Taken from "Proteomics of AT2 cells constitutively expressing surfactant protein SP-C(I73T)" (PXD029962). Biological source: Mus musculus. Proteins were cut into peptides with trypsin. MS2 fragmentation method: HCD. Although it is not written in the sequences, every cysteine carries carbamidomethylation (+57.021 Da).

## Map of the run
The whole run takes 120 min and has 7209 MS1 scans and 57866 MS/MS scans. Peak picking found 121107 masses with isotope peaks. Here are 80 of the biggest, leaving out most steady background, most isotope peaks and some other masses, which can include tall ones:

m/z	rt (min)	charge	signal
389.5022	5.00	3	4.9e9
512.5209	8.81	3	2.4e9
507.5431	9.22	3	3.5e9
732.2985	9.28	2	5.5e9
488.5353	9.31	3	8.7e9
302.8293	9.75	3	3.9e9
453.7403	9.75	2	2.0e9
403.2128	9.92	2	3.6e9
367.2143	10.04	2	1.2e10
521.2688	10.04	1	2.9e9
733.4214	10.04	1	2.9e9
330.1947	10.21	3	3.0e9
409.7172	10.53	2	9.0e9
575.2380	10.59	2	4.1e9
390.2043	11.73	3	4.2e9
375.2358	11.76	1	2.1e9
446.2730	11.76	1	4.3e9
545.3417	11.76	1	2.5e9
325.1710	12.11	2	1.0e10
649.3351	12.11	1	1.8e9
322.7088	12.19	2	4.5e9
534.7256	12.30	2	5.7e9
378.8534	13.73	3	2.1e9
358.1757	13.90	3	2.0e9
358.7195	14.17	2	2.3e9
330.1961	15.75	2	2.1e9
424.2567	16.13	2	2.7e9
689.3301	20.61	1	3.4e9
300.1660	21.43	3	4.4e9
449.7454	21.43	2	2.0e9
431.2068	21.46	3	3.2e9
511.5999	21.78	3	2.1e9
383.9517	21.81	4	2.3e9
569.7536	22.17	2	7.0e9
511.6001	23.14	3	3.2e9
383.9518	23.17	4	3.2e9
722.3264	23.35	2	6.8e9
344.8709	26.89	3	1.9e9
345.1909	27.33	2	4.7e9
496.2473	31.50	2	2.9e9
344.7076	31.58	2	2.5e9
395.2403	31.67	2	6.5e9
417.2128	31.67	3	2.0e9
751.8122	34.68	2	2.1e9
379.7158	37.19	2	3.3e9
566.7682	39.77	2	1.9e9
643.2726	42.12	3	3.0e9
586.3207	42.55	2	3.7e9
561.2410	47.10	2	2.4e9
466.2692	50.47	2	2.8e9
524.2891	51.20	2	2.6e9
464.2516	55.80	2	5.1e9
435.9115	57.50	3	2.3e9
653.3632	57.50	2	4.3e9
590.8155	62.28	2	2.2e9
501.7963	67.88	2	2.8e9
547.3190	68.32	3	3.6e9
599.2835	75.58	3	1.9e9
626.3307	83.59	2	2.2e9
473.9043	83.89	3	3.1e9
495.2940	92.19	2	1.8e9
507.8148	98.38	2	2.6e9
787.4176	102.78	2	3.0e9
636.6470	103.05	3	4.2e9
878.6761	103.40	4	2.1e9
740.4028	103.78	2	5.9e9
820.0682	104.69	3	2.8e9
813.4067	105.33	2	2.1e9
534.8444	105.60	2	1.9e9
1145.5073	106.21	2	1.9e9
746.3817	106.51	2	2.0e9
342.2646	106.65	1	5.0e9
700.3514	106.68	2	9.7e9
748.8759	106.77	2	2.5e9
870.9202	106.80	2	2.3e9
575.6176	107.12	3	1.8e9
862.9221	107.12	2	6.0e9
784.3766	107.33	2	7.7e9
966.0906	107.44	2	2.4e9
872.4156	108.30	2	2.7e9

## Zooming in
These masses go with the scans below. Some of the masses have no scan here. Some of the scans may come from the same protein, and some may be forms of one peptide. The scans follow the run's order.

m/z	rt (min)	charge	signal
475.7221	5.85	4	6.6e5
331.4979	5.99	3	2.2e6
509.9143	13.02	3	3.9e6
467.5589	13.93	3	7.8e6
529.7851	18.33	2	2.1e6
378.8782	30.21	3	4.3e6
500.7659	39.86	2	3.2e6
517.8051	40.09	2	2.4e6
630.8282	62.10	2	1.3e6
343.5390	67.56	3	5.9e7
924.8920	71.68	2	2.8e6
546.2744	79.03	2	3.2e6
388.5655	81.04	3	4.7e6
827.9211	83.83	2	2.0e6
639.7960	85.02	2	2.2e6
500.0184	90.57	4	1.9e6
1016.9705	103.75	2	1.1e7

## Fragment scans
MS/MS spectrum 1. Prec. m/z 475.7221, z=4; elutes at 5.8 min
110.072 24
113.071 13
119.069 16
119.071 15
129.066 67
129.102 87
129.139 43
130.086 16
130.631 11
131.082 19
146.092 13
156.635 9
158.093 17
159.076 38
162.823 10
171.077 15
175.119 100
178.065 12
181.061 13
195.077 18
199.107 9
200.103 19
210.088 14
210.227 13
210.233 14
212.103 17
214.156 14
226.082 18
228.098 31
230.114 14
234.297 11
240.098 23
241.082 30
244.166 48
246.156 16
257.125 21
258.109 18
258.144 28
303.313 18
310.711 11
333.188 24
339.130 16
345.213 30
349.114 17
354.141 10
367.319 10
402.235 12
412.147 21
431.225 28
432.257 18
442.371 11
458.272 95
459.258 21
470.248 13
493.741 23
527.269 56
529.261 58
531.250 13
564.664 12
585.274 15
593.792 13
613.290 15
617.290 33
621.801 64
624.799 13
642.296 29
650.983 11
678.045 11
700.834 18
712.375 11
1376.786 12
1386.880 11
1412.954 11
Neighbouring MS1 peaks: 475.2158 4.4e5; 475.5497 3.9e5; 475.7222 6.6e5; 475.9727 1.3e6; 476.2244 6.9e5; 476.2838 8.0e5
Peptide matches:
#1 GAQENGTGQATSRN[Deamidated]GHSAR 0.98
Ions assigned: y1+ = 175.119 | y2+ = 246.156 | y3+ = 333.188 | y4+ = 470.248 | y5+ = 527.269 | y6+ = 642.296 | y9++ = 493.741 | y10++ = 529.261 | y12++ = 621.801 | y14++ = 700.834 | b2+ = 129.066 | b3+ = 257.125 | y1-NH3+ = 158.093 | y12-NH3++ = 613.290 | b3-NH3+ = 240.098 | imm. H = 110.072

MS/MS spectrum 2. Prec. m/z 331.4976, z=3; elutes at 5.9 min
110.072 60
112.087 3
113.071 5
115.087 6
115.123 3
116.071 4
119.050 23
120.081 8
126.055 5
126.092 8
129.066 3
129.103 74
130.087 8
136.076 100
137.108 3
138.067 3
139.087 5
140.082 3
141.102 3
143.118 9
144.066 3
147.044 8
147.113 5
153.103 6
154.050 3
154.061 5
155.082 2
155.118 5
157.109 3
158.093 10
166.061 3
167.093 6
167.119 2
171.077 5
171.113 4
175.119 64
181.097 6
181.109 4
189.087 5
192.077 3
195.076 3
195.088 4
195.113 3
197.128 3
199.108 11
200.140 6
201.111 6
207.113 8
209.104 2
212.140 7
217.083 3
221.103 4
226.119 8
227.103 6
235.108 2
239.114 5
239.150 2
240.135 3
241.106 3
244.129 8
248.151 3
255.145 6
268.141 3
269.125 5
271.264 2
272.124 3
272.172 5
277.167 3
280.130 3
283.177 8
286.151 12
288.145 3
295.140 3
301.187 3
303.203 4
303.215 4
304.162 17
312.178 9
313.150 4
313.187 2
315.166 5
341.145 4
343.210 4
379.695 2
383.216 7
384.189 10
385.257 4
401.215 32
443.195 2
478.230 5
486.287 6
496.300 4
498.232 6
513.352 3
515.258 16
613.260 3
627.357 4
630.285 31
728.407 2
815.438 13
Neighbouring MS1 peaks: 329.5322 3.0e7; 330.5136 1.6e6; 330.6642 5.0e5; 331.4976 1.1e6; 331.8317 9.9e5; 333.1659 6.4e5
Peptide matches:
#1 YAKDNPER 0.90
Ions assigned: y1+ = 175.119 | y2+ = 304.162 | y3+ = 401.215 | y3++ = 201.111 | y4+ = 515.258 | y5+ = 630.285 | y6++ = 379.695 | b2+ = 235.108 | b4+ = 478.230 | y1-H2O+ = 157.109 | y1-NH3+ = 158.093 | y2-H2O+ = 286.151 | y3-NH3+ = 384.189 | y4-NH3+ = 498.232 | y5-NH3+ = 613.260 | a2+ = 207.113 | int. AKD = 315.166 | int. NPE = 341.145 | imm. R-NH3 = 112.087 | imm. Y = 136.076

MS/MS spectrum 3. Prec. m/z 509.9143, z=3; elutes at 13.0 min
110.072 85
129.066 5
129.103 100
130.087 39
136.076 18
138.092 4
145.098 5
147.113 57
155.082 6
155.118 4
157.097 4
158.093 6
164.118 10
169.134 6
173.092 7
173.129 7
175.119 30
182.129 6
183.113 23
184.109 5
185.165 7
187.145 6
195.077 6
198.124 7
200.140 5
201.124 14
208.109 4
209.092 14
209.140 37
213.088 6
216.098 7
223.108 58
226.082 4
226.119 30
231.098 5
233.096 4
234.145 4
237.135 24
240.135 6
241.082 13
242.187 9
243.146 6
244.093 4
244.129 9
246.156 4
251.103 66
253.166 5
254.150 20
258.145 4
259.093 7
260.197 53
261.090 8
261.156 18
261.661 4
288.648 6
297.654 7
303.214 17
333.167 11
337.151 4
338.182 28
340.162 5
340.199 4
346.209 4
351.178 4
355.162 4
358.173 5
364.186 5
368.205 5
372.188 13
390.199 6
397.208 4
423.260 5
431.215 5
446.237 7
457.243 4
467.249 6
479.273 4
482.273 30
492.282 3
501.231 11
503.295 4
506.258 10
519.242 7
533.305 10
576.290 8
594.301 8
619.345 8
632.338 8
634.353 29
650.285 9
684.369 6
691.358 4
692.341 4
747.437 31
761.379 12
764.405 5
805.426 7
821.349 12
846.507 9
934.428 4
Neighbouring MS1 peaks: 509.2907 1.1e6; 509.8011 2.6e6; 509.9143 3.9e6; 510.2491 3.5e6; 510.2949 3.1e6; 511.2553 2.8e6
Peptide matches:
#1 HVNKDLGNMEENK 0.99
Ions assigned: y1+ = 147.113 | y2+ = 261.156 | y3+ = 390.199 | y4+ = 519.242 | y5+ = 650.285 | y7+ = 821.349 | y8+ = 934.428 | b2+ = 237.135 | b3+ = 351.178 | b4+ = 479.273 | b5+ = 594.301 | b5++ = 297.654 | b7+ = 764.405 | y1-H2O+ = 129.103 | y1-NH3+ = 130.087 | y2-H2O+ = 243.146 | y2-NH3+ = 244.129 | y3-H2O+ = 372.188 | y4-H2O+ = 501.231 | b3-H2O+ = 333.167 | b5-H2O+ = 576.290 | b5-H2O++ = 288.648 | b8-NH3++ = 431.215 | a2+ = 209.140 | int. NKD = 358.173 | int. VNKD = 457.243 | imm. H = 110.072

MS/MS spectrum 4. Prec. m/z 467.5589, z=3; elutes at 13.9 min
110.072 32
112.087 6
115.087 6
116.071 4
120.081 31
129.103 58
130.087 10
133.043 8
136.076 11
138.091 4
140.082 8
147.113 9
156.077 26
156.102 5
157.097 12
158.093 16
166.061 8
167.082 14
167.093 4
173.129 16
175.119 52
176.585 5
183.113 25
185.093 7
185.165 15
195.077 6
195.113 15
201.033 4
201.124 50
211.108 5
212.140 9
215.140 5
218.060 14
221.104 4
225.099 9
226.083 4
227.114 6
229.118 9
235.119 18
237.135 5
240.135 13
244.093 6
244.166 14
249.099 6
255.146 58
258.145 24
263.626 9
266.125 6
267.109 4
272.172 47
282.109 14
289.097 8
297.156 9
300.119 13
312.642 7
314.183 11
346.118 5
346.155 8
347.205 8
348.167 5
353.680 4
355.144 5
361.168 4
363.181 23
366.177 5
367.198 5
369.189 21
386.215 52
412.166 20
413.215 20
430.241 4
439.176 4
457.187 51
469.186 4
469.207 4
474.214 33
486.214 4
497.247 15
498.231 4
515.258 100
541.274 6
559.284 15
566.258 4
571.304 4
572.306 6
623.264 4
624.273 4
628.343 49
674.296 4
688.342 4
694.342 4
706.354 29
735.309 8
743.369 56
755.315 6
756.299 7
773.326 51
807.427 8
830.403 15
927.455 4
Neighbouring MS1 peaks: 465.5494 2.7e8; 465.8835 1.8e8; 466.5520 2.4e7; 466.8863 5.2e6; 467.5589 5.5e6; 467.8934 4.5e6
Peptide matches:
#1 KGCQPSDIENPR 0.99
Ions assigned: y1+ = 175.119 | y2+ = 272.172 | y3+ = 386.215 | y4+ = 515.258 | y5+ = 628.343 | y6+ = 743.369 | y7+ = 830.403 | y8+ = 927.455 | b3+ = 346.155 | b4+ = 474.214 | b7+ = 773.326 | y1-NH3+ = 158.093 | y2-NH3+ = 255.146 | y3-NH3+ = 369.189 | y4-H2O+ = 497.247 | y4-NH3+ = 498.231 | y6-H2O++ = 363.181 | b4-NH3+ = 457.187 | b7-H2O+ = 755.315 | b7-NH3+ = 756.299 | int. PS-CO = 157.097 | int. PS-H2O = 167.082 | int. PS = 185.093 | int. DI-CO = 201.124 | int. GC = 218.060 | int. EN-H2O = 226.083 | int. DI = 229.118 | int. EN = 244.093 | int. PSD-H2O = 282.109 | int. CQ = 289.097 | int. PSD = 300.119 | int. GCQ = 346.118 | imm. R-NH3 = 112.087 | imm. C(cam) = 133.043

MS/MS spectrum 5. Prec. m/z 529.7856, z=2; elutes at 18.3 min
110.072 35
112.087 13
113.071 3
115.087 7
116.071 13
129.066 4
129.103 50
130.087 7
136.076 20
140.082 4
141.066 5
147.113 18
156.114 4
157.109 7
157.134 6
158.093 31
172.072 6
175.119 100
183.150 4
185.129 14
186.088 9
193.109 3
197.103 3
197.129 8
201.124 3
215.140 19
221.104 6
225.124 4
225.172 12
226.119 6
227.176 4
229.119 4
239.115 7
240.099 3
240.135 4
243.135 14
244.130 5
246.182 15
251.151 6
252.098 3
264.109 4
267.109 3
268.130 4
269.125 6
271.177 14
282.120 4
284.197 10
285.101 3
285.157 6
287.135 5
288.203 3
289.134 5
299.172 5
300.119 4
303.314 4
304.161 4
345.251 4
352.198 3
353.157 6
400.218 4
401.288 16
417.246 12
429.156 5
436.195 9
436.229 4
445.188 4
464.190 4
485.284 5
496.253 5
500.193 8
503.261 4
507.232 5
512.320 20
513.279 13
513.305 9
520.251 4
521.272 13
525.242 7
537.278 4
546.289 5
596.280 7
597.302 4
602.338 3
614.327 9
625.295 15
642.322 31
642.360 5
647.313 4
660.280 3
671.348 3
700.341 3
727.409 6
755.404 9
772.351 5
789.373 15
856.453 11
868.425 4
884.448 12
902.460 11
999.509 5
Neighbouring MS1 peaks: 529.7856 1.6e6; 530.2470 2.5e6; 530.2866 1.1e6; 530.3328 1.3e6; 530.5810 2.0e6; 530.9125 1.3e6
Peptide matches:
#1 RINEEIER 0.80
#2 RLNEELER 0.15
These differ only by I and L, which have the same mass.
Ions assigned, taking the likeliest candidate: y1+ = 175.119 | y2+ = 304.161 | y3+ = 417.246 | y4+ = 546.289 | y6+ = 789.373 | y7+ = 902.460 | b4+ = 513.279 | b5+ = 642.322 | b6+ = 755.404 | b7+ = 884.448 | y1-H2O+ = 157.109 | y1-NH3+ = 158.093 | y2-NH3+ = 287.135 | y3-NH3+ = 400.218 | y6-NH3+ = 772.351 | b4-NH3+ = 496.253 | b5-NH3+ = 625.295 | a4+ = 485.284 | a5+ = 614.327 | a6+ = 727.409 | a7+ = 856.453 | precursor-NH3++ = 521.272 | imm. R-NH3 = 112.087

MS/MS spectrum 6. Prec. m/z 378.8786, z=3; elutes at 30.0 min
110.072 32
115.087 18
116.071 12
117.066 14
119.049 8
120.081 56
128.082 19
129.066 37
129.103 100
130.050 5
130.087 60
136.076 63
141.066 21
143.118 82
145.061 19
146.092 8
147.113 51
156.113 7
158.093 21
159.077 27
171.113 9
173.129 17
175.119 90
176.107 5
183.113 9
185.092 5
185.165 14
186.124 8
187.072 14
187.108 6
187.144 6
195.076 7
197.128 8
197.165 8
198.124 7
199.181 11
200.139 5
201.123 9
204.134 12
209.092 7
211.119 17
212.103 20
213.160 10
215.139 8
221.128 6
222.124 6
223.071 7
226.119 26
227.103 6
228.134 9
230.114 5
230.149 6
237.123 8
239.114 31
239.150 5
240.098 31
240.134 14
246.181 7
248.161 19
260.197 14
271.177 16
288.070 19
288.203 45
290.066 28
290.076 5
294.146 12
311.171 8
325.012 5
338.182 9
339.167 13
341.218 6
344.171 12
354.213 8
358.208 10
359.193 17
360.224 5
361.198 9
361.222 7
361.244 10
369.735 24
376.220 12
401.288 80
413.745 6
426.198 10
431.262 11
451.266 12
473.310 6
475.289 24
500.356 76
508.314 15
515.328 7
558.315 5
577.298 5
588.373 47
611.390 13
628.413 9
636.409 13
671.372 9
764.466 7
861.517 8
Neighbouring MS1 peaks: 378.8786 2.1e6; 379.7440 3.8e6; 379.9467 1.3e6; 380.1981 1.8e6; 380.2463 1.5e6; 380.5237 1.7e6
Peptide matches:
#1 SGEPQKFTLK 0.99
Ions assigned: y1+ = 147.113 | y2+ = 260.197 | y3+ = 361.244 | y4+ = 508.314 | y5+ = 636.409 | y6+ = 764.466 | y7+ = 861.517 | y7++ = 431.262 | b2+ = 145.061 | y1-H2O+ = 129.103 | y1-NH3+ = 130.087 | a2+ = 117.066 | imm. F = 120.081

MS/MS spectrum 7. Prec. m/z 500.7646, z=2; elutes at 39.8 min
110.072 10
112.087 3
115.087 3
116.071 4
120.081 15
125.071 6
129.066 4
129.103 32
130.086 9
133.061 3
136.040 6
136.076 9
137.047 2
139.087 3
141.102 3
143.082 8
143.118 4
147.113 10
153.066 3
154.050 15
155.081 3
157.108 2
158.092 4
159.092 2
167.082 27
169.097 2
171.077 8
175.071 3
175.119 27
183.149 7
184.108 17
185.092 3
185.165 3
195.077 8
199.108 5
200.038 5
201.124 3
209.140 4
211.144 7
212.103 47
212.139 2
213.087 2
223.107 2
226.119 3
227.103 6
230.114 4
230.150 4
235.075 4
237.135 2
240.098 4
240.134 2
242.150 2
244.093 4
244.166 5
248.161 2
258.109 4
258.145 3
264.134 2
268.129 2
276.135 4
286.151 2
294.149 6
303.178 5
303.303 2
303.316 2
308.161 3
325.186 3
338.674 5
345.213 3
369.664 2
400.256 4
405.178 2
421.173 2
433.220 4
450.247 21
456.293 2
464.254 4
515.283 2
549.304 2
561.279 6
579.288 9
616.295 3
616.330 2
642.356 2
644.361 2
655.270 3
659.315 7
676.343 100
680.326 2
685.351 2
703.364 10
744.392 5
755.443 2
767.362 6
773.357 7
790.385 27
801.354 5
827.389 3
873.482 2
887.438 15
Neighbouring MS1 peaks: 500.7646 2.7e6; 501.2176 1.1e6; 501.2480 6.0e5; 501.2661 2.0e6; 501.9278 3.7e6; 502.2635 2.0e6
Peptide matches:
#1 IPNPEFQR 0.99
Ions assigned: y1+ = 175.119 | y2+ = 303.178 | y3+ = 450.247 | y4+ = 579.288 | y5+ = 676.343 | y5++ = 338.674 | y6+ = 790.385 | y7+ = 887.438 | b2+ = 211.144 | b3+ = 325.186 | y1-H2O+ = 157.108 | y1-NH3+ = 158.092 | y2-NH3+ = 286.151 | y3-NH3+ = 433.220 | y4-H2O+ = 561.279 | y5-NH3+ = 659.315 | y6-NH3+ = 773.357 | b3-NH3+ = 308.161 | a2+ = 183.149 | int. EFQ = 405.178 | imm. R-NH3 = 112.087 | imm. F = 120.081

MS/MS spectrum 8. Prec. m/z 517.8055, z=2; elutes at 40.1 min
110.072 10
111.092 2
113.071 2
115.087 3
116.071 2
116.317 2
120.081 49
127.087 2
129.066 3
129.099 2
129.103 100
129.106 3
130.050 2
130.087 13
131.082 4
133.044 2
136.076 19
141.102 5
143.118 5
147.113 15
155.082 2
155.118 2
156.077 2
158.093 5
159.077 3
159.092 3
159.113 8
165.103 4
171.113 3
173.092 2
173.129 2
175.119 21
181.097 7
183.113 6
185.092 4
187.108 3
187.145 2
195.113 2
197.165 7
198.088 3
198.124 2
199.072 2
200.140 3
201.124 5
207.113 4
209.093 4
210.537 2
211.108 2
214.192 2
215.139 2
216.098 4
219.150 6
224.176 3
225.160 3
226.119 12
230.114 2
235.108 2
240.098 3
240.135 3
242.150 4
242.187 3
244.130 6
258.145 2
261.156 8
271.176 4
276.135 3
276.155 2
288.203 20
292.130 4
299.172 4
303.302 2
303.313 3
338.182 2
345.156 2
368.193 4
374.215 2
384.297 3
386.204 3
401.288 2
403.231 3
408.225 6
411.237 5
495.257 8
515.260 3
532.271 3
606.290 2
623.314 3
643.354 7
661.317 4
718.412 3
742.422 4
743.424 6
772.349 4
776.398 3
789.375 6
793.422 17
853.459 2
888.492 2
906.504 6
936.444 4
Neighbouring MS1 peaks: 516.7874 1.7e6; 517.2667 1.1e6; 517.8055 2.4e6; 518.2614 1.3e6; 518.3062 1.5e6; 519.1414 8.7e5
Peptide matches:
#1 KLGIQSFNK 0.99
Ions assigned: y1+ = 147.113 | y2+ = 261.156 | y3+ = 408.225 | y4+ = 495.257 | y5+ = 623.314 | y7+ = 793.422 | y8+ = 906.504 | b2+ = 242.187 | b8+ = 888.492 | y1-H2O+ = 129.103 | y1-NH3+ = 130.087 | y2-NH3+ = 244.130 | y5-NH3+ = 606.290 | y7-NH3+ = 776.398 | b2-H2O+ = 224.176 | b2-NH3+ = 225.160 | a2+ = 214.192 | int. GIQ = 299.172 | int. GIQS = 386.204 | imm. F = 120.081

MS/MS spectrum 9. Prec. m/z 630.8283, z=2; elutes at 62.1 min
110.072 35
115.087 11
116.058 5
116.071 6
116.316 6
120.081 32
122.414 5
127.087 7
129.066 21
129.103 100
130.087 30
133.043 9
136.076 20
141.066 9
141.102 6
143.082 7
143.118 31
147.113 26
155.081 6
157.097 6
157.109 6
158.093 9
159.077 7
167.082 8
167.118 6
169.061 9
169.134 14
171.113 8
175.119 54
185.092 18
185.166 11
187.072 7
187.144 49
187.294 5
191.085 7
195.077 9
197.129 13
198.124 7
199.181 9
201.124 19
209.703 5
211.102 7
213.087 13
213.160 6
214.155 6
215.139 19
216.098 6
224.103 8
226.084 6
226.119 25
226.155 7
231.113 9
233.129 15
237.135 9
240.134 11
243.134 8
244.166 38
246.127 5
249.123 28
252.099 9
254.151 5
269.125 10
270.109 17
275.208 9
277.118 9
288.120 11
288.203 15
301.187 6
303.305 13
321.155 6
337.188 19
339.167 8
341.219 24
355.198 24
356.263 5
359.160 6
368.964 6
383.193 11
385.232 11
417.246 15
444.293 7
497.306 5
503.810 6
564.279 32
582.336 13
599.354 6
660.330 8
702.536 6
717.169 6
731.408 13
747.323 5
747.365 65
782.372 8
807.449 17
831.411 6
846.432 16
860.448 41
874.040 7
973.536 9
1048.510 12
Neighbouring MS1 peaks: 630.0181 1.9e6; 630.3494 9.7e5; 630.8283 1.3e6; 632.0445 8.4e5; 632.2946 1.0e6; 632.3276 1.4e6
Peptide matches:
#1 EGTILSQDELR 0.99
Ions assigned: y1+ = 175.119 | y2+ = 288.203 | y3+ = 417.246 | y5+ = 660.330 | y6+ = 747.365 | y7+ = 860.448 | y8+ = 973.536 | b2+ = 187.072 | b3+ = 288.120 | y1-H2O+ = 157.109 | y1-NH3+ = 158.093 | b2-H2O+ = 169.061 | b3-H2O+ = 270.109 | b4-H2O+ = 383.193 | a2+ = 159.077

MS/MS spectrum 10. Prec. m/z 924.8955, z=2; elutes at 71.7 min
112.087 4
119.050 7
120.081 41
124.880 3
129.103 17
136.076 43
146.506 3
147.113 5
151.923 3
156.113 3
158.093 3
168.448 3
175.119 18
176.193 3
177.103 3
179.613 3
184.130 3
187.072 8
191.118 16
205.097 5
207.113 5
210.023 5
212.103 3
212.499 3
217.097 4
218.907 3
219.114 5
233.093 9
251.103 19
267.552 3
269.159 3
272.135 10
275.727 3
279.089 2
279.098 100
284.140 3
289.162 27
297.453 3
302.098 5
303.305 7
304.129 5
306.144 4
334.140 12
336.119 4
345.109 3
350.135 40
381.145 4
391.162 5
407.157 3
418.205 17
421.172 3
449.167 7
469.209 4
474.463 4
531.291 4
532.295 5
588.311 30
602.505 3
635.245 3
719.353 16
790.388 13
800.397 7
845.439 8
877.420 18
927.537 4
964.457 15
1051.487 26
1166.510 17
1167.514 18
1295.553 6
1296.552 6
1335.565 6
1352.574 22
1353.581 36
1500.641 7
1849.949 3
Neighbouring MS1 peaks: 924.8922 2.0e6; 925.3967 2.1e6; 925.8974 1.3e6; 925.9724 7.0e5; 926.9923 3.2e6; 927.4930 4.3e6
Peptide matches:
#1 YDAFGEDSSSAMGIENR 0.99
Ions assigned: y1+ = 175.119 | y2+ = 289.162 | y3+ = 418.205 | y4+ = 531.291 | y5+ = 588.311 | y6+ = 719.353 | y7+ = 790.388 | y8+ = 877.420 | y9+ = 964.457 | y10+ = 1051.487 | y11+ = 1166.510 | y12+ = 1295.553 | y13+ = 1352.574 | b2+ = 279.098 | b3+ = 350.135 | y1-NH3+ = 158.093 | y2-NH3+ = 272.135 | a2+ = 251.103 | int. FG-CO = 177.103 | int. DA = 187.072 | int. AF-CO = 191.118 | int. FG = 205.097 | int. AF = 219.114 | int. GED = 302.098 | int. DAF = 334.140 | int. DAFG = 391.162 | int. FGED = 449.167 | imm. R-NH3 = 112.087 | imm. F = 120.081 | imm. Y = 136.076 | y11+ iso1 = 1167.514 | y12+ iso1 = 1296.552 | y13+ iso1 = 1353.581

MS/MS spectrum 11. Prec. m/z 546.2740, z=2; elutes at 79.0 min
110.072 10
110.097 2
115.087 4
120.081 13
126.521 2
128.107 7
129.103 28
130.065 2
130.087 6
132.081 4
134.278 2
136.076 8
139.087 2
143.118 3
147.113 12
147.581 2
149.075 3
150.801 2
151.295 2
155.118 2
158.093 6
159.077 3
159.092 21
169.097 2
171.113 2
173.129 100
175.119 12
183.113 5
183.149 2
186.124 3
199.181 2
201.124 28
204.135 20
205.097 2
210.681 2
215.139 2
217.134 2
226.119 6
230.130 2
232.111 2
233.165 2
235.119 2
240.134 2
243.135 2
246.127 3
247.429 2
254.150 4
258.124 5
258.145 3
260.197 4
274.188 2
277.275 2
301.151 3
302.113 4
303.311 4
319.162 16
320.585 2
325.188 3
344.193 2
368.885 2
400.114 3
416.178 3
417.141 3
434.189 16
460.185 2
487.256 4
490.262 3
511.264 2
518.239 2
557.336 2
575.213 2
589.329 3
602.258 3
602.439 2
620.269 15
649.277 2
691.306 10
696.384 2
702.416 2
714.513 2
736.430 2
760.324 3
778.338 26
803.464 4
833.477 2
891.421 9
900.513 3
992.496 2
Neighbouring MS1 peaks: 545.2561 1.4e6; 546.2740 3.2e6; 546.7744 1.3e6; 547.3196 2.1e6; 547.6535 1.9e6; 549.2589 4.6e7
Peptide matches:
#1 SIISAWDDGK 0.99
Ions assigned: y1+ = 147.113 | y2+ = 204.135 | y3+ = 319.162 | y4+ = 434.189 | y5+ = 620.269 | y6+ = 691.306 | y7+ = 778.338 | y8+ = 891.421 | b2+ = 201.124 | y1-H2O+ = 129.103 | y1-NH3+ = 130.087 | y2-H2O+ = 186.124 | y3-H2O+ = 301.151 | y4-H2O+ = 416.178 | y5-H2O+ = 602.258 | y7-H2O+ = 760.324 | b2-H2O+ = 183.113 | a2+ = 173.129 | int. SA = 159.077 | int. AW-CO = 230.130 | int. AW = 258.124 | int. WD = 302.113 | int. WDD = 417.141 | int. SAWD = 460.185 | imm. W = 159.092

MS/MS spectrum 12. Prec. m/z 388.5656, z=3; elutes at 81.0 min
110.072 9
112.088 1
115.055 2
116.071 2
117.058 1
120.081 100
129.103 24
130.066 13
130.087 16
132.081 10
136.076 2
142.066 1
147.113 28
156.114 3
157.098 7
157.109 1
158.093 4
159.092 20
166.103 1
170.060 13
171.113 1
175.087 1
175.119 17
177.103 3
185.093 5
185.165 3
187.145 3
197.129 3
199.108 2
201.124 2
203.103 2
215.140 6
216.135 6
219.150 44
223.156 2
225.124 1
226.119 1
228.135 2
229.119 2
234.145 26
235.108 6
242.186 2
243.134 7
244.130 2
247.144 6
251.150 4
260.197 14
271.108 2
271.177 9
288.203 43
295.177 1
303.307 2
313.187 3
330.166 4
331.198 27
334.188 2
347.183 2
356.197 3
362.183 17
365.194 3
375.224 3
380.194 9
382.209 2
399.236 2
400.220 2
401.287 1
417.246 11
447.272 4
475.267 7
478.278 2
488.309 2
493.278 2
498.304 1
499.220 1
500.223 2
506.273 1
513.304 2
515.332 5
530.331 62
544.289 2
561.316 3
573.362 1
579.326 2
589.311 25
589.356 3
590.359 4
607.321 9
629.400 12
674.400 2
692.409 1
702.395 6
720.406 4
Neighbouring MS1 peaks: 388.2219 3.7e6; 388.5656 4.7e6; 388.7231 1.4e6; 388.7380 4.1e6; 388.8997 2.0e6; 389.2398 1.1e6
Peptide matches:
#1 ELHINLIPSK 0.99
Ions assigned: y1+ = 147.113 | y2+ = 234.145 | y3+ = 331.198 | y3++ = 166.103 | b2+ = 243.134 | b3+ = 380.194 | b4+ = 493.278 | b4++ = 247.144 | b5+ = 607.321 | b6+ = 720.406 | b7++ = 417.246 | y1-H2O+ = 129.103 | y1-NH3+ = 130.087 | y2-H2O+ = 216.135 | y3-H2O+ = 313.187 | y3-H2O++ = 157.098 | b2-H2O+ = 225.124 | b3-H2O+ = 362.183 | b4-H2O+ = 475.267 | b5-H2O+ = 589.311 | b6-H2O+ = 702.395 | a2+ = 215.140 | a5+ = 579.326 | a6+ = 692.409 | int. HIN = 365.194 | int. LHIN = 478.278 | imm. H = 110.072

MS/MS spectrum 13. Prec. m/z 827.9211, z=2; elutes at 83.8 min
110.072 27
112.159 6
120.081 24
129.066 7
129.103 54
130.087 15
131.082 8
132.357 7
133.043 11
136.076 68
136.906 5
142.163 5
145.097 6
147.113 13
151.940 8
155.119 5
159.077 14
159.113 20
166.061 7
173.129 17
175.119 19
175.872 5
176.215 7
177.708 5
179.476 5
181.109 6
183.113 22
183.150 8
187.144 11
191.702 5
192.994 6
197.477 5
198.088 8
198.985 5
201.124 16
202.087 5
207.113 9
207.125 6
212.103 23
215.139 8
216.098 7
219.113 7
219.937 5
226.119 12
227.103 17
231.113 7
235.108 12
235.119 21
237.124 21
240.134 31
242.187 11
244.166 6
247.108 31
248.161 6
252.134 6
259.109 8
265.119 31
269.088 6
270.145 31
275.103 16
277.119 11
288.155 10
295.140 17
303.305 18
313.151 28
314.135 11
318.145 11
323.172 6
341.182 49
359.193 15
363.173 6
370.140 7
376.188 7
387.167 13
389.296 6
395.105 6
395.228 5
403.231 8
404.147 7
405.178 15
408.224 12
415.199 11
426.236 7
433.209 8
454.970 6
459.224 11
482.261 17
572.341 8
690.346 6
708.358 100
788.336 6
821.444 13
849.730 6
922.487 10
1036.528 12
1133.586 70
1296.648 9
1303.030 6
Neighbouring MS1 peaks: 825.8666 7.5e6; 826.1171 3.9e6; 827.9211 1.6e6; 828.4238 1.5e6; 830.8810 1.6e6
Peptide matches:
#1 ASVTYPNTLPESFTK 0.99
Ions assigned: y1+ = 147.113 | y2+ = 248.161 | y3+ = 395.228 | y4+ = 482.261 | y6+ = 708.358 | y7+ = 821.444 | y8+ = 922.487 | y9+ = 1036.528 | y10+ = 1133.586 | y11+ = 1296.648 | b2+ = 159.077 | b4+ = 359.193 | y1-H2O+ = 129.103 | y1-NH3+ = 130.087 | y6-H2O+ = 690.346 | b3-H2O+ = 240.134 | b4-H2O+ = 341.182 | a2+ = 131.082 | int. SVT-H2O = 270.145 | int. SVT = 288.155 | int. PNT-H2O = 295.140 | int. PNT = 313.151 | int. PES = 314.135 | int. PNTL = 426.236 | imm. F = 120.081 | imm. Y = 136.076

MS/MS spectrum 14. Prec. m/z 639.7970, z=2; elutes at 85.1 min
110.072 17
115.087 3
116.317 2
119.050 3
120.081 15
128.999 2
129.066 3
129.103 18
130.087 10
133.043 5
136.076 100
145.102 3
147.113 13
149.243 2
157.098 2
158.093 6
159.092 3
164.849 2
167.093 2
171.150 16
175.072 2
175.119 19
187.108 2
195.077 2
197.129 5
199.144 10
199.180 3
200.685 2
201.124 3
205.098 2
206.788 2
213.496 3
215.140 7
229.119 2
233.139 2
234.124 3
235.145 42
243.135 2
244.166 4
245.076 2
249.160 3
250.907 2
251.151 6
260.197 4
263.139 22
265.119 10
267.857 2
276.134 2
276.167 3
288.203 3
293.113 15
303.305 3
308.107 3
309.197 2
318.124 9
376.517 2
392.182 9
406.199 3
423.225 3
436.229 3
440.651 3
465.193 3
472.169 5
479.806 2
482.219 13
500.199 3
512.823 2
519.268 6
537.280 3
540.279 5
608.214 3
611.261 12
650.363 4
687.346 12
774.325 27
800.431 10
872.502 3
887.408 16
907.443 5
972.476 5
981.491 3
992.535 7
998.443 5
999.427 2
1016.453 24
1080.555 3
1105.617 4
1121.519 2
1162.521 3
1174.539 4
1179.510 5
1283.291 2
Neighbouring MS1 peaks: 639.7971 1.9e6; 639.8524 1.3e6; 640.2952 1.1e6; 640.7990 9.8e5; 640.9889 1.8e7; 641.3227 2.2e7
Peptide matches:
#1 VYEIYEFCR 0.99
Ions assigned: y1+ = 175.119 | y3+ = 482.219 | y4+ = 611.261 | y5+ = 774.325 | y6+ = 887.408 | y7+ = 1016.453 | y8+ = 1179.510 | b2+ = 263.139 | b3+ = 392.182 | y1-NH3+ = 158.093 | y2-NH3+ = 318.124 | y3-NH3+ = 465.193 | y7-H2O+ = 998.443 | y7-NH3+ = 999.427 | a2+ = 235.145 | int. EI-CO = 215.140 | int. EI = 243.135 | int. YE-CO = 265.119 | int. YE = 293.113 | int. FC = 308.107 | int. YEI = 406.199 | imm. F = 120.081 | imm. C(cam) = 133.043 | imm. Y = 136.076

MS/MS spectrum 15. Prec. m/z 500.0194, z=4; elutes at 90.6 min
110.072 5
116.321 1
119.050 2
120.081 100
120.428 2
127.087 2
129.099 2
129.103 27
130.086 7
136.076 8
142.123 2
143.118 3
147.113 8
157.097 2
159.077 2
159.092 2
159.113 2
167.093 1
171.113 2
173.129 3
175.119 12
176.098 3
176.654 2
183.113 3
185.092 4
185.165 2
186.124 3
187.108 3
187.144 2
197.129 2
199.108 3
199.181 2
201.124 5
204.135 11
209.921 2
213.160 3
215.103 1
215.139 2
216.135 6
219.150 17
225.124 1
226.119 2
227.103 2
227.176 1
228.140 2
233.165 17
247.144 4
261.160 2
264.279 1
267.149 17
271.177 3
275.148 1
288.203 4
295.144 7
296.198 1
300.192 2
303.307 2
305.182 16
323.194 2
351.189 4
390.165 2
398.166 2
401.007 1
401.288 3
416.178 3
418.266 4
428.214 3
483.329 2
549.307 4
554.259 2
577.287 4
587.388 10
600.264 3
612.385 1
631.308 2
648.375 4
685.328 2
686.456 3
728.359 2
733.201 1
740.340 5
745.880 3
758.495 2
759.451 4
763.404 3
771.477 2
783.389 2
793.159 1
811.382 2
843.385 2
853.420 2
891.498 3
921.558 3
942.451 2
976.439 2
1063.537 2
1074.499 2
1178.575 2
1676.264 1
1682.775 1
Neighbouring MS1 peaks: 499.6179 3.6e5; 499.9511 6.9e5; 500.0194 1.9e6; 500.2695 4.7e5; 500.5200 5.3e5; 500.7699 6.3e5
Peptide matches:
#1 VFFLPSKDGDKDVMITGK 0.99
Ions assigned: y1+ = 147.113 | y2+ = 204.135 | y3+ = 305.182 | y4+ = 418.266 | y5+ = 549.307 | y6+ = 648.375 | y7+ = 763.404 | y8+ = 891.498 | y10+ = 1063.537 | y11+ = 1178.575 | y14++ = 745.880 | b2+ = 247.144 | y1-H2O+ = 129.103 | y1-NH3+ = 130.086 | y2-H2O+ = 186.124 | y2-NH3+ = 187.108 | y4-NH3++ = 201.124 | a2+ = 219.150 | int. PS-CO = 157.097 | int. TG = 159.077 | int. PS = 185.092 | int. IT-CO = 187.144 | int. IT-H2O = 197.129 | int. DV = 215.103 | int. IT = 215.139 | int. SK = 216.135 | int. FL-CO = 233.165 | int. FL = 261.160 | int. FF-CO = 267.149 | int. FF = 295.144 | int. KDGD = 416.178 | int. PSKD = 428.214 | int. PSKDGD = 600.264 | imm. F = 120.081

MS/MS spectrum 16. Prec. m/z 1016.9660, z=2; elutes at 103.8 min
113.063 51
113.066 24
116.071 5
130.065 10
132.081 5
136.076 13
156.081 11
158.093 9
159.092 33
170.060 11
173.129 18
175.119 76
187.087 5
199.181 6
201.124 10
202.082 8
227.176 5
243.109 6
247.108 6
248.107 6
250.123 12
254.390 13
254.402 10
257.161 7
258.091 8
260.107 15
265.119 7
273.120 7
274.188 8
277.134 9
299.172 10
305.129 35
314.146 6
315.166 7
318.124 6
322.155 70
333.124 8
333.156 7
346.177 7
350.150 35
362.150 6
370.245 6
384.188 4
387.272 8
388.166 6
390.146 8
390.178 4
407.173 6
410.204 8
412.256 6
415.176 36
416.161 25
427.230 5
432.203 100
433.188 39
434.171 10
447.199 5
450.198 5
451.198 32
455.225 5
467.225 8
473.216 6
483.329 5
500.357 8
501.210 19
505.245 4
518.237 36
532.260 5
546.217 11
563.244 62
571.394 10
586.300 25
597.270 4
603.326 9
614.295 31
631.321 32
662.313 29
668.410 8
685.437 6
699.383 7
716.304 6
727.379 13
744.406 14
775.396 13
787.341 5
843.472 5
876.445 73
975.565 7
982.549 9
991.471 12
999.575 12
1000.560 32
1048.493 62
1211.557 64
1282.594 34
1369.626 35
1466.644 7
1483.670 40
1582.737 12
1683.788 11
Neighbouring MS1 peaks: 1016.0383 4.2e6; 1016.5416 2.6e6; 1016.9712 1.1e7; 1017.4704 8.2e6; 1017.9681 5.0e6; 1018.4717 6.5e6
Peptide matches:
#1 WYTVNSAYGDTIVMPCR 0.99
Ions assigned: y1+ = 175.119 | y3+ = 432.203 | y4+ = 563.244 | y5+ = 662.313 | y6+ = 775.396 | y7+ = 876.445 | y8+ = 991.471 | y9+ = 1048.493 | y10+ = 1211.557 | y11+ = 1282.594 | y12+ = 1369.626 | y13+ = 1483.670 | y14+ = 1582.737 | y15+ = 1683.788 | b2+ = 350.150 | b3+ = 451.198 | y1-NH3+ = 158.093 | y2-NH3+ = 318.124 | y3-NH3+ = 415.176 | y4-NH3+ = 546.217 | y13-NH3+ = 1466.644 | b3-H2O+ = 433.188 | b4-H2O+ = 532.260 | a2+ = 322.155 | int. TV-CO = 173.129 | int. TV = 201.124 | int. NS = 202.082 | int. YT-H2O = 247.108 | int. PC = 258.091 | int. YT = 265.119 | int. NSA = 273.120 | int. TVN = 315.166 | imm. Y = 136.076 | imm. W = 159.092

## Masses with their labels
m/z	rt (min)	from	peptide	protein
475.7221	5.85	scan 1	GAQENGTGQATSRN[Deamidated]GHSAR	Cd34
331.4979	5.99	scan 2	YAKDNPER	Hnrnpul2
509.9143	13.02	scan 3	HVNKDLGNMEENK	Alcam
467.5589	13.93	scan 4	KGCQPSDIENPR	Itgb1
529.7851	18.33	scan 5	RINEEIER (I or L uncertain)	Cul3 (or a close relative)
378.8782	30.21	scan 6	SGEPQKFTLK	Itgb1
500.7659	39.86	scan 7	IPNPEFQR	Xrcc5
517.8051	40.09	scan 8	KLGIQSFNK	Cd34
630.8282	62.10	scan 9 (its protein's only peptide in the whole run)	EGTILSQDELR	Drc7 (rests on one peptide)
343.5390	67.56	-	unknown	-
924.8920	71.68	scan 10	YDAFGEDSSSAMGIENR	Nop58
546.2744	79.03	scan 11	SIISAWDDGK	Cfap52
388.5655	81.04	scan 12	ELHINLIPSK	Hsp90aa1
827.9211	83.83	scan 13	ASVTYPNTLPESFTK	Nelfb
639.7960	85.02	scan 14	VYEIYEFCR	Ube3a
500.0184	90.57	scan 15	VFFLPSKDGDKDVMITGK	Plxnb2
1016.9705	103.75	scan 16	WYTVNSAYGDTIVMPCR	Alcam

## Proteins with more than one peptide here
- Scans 1 and 8: 2 peptides of Hematopoietic progenitor cell antigen CD34 (Cd34, Q64314). These scans cover residues 266-274 and 355-373 of its 382 residues.
- Scans 3 and 16: 2 peptides of CD166 antigen (Alcam, Q61490). These scans cover residues 28-44 and 560-572 of its 583 residues.
- Scans 4 and 6: 2 peptides of Integrin beta-1 (Itgb1, P09055). These scans cover residues 73-84 and 125-134 of its 798 residues.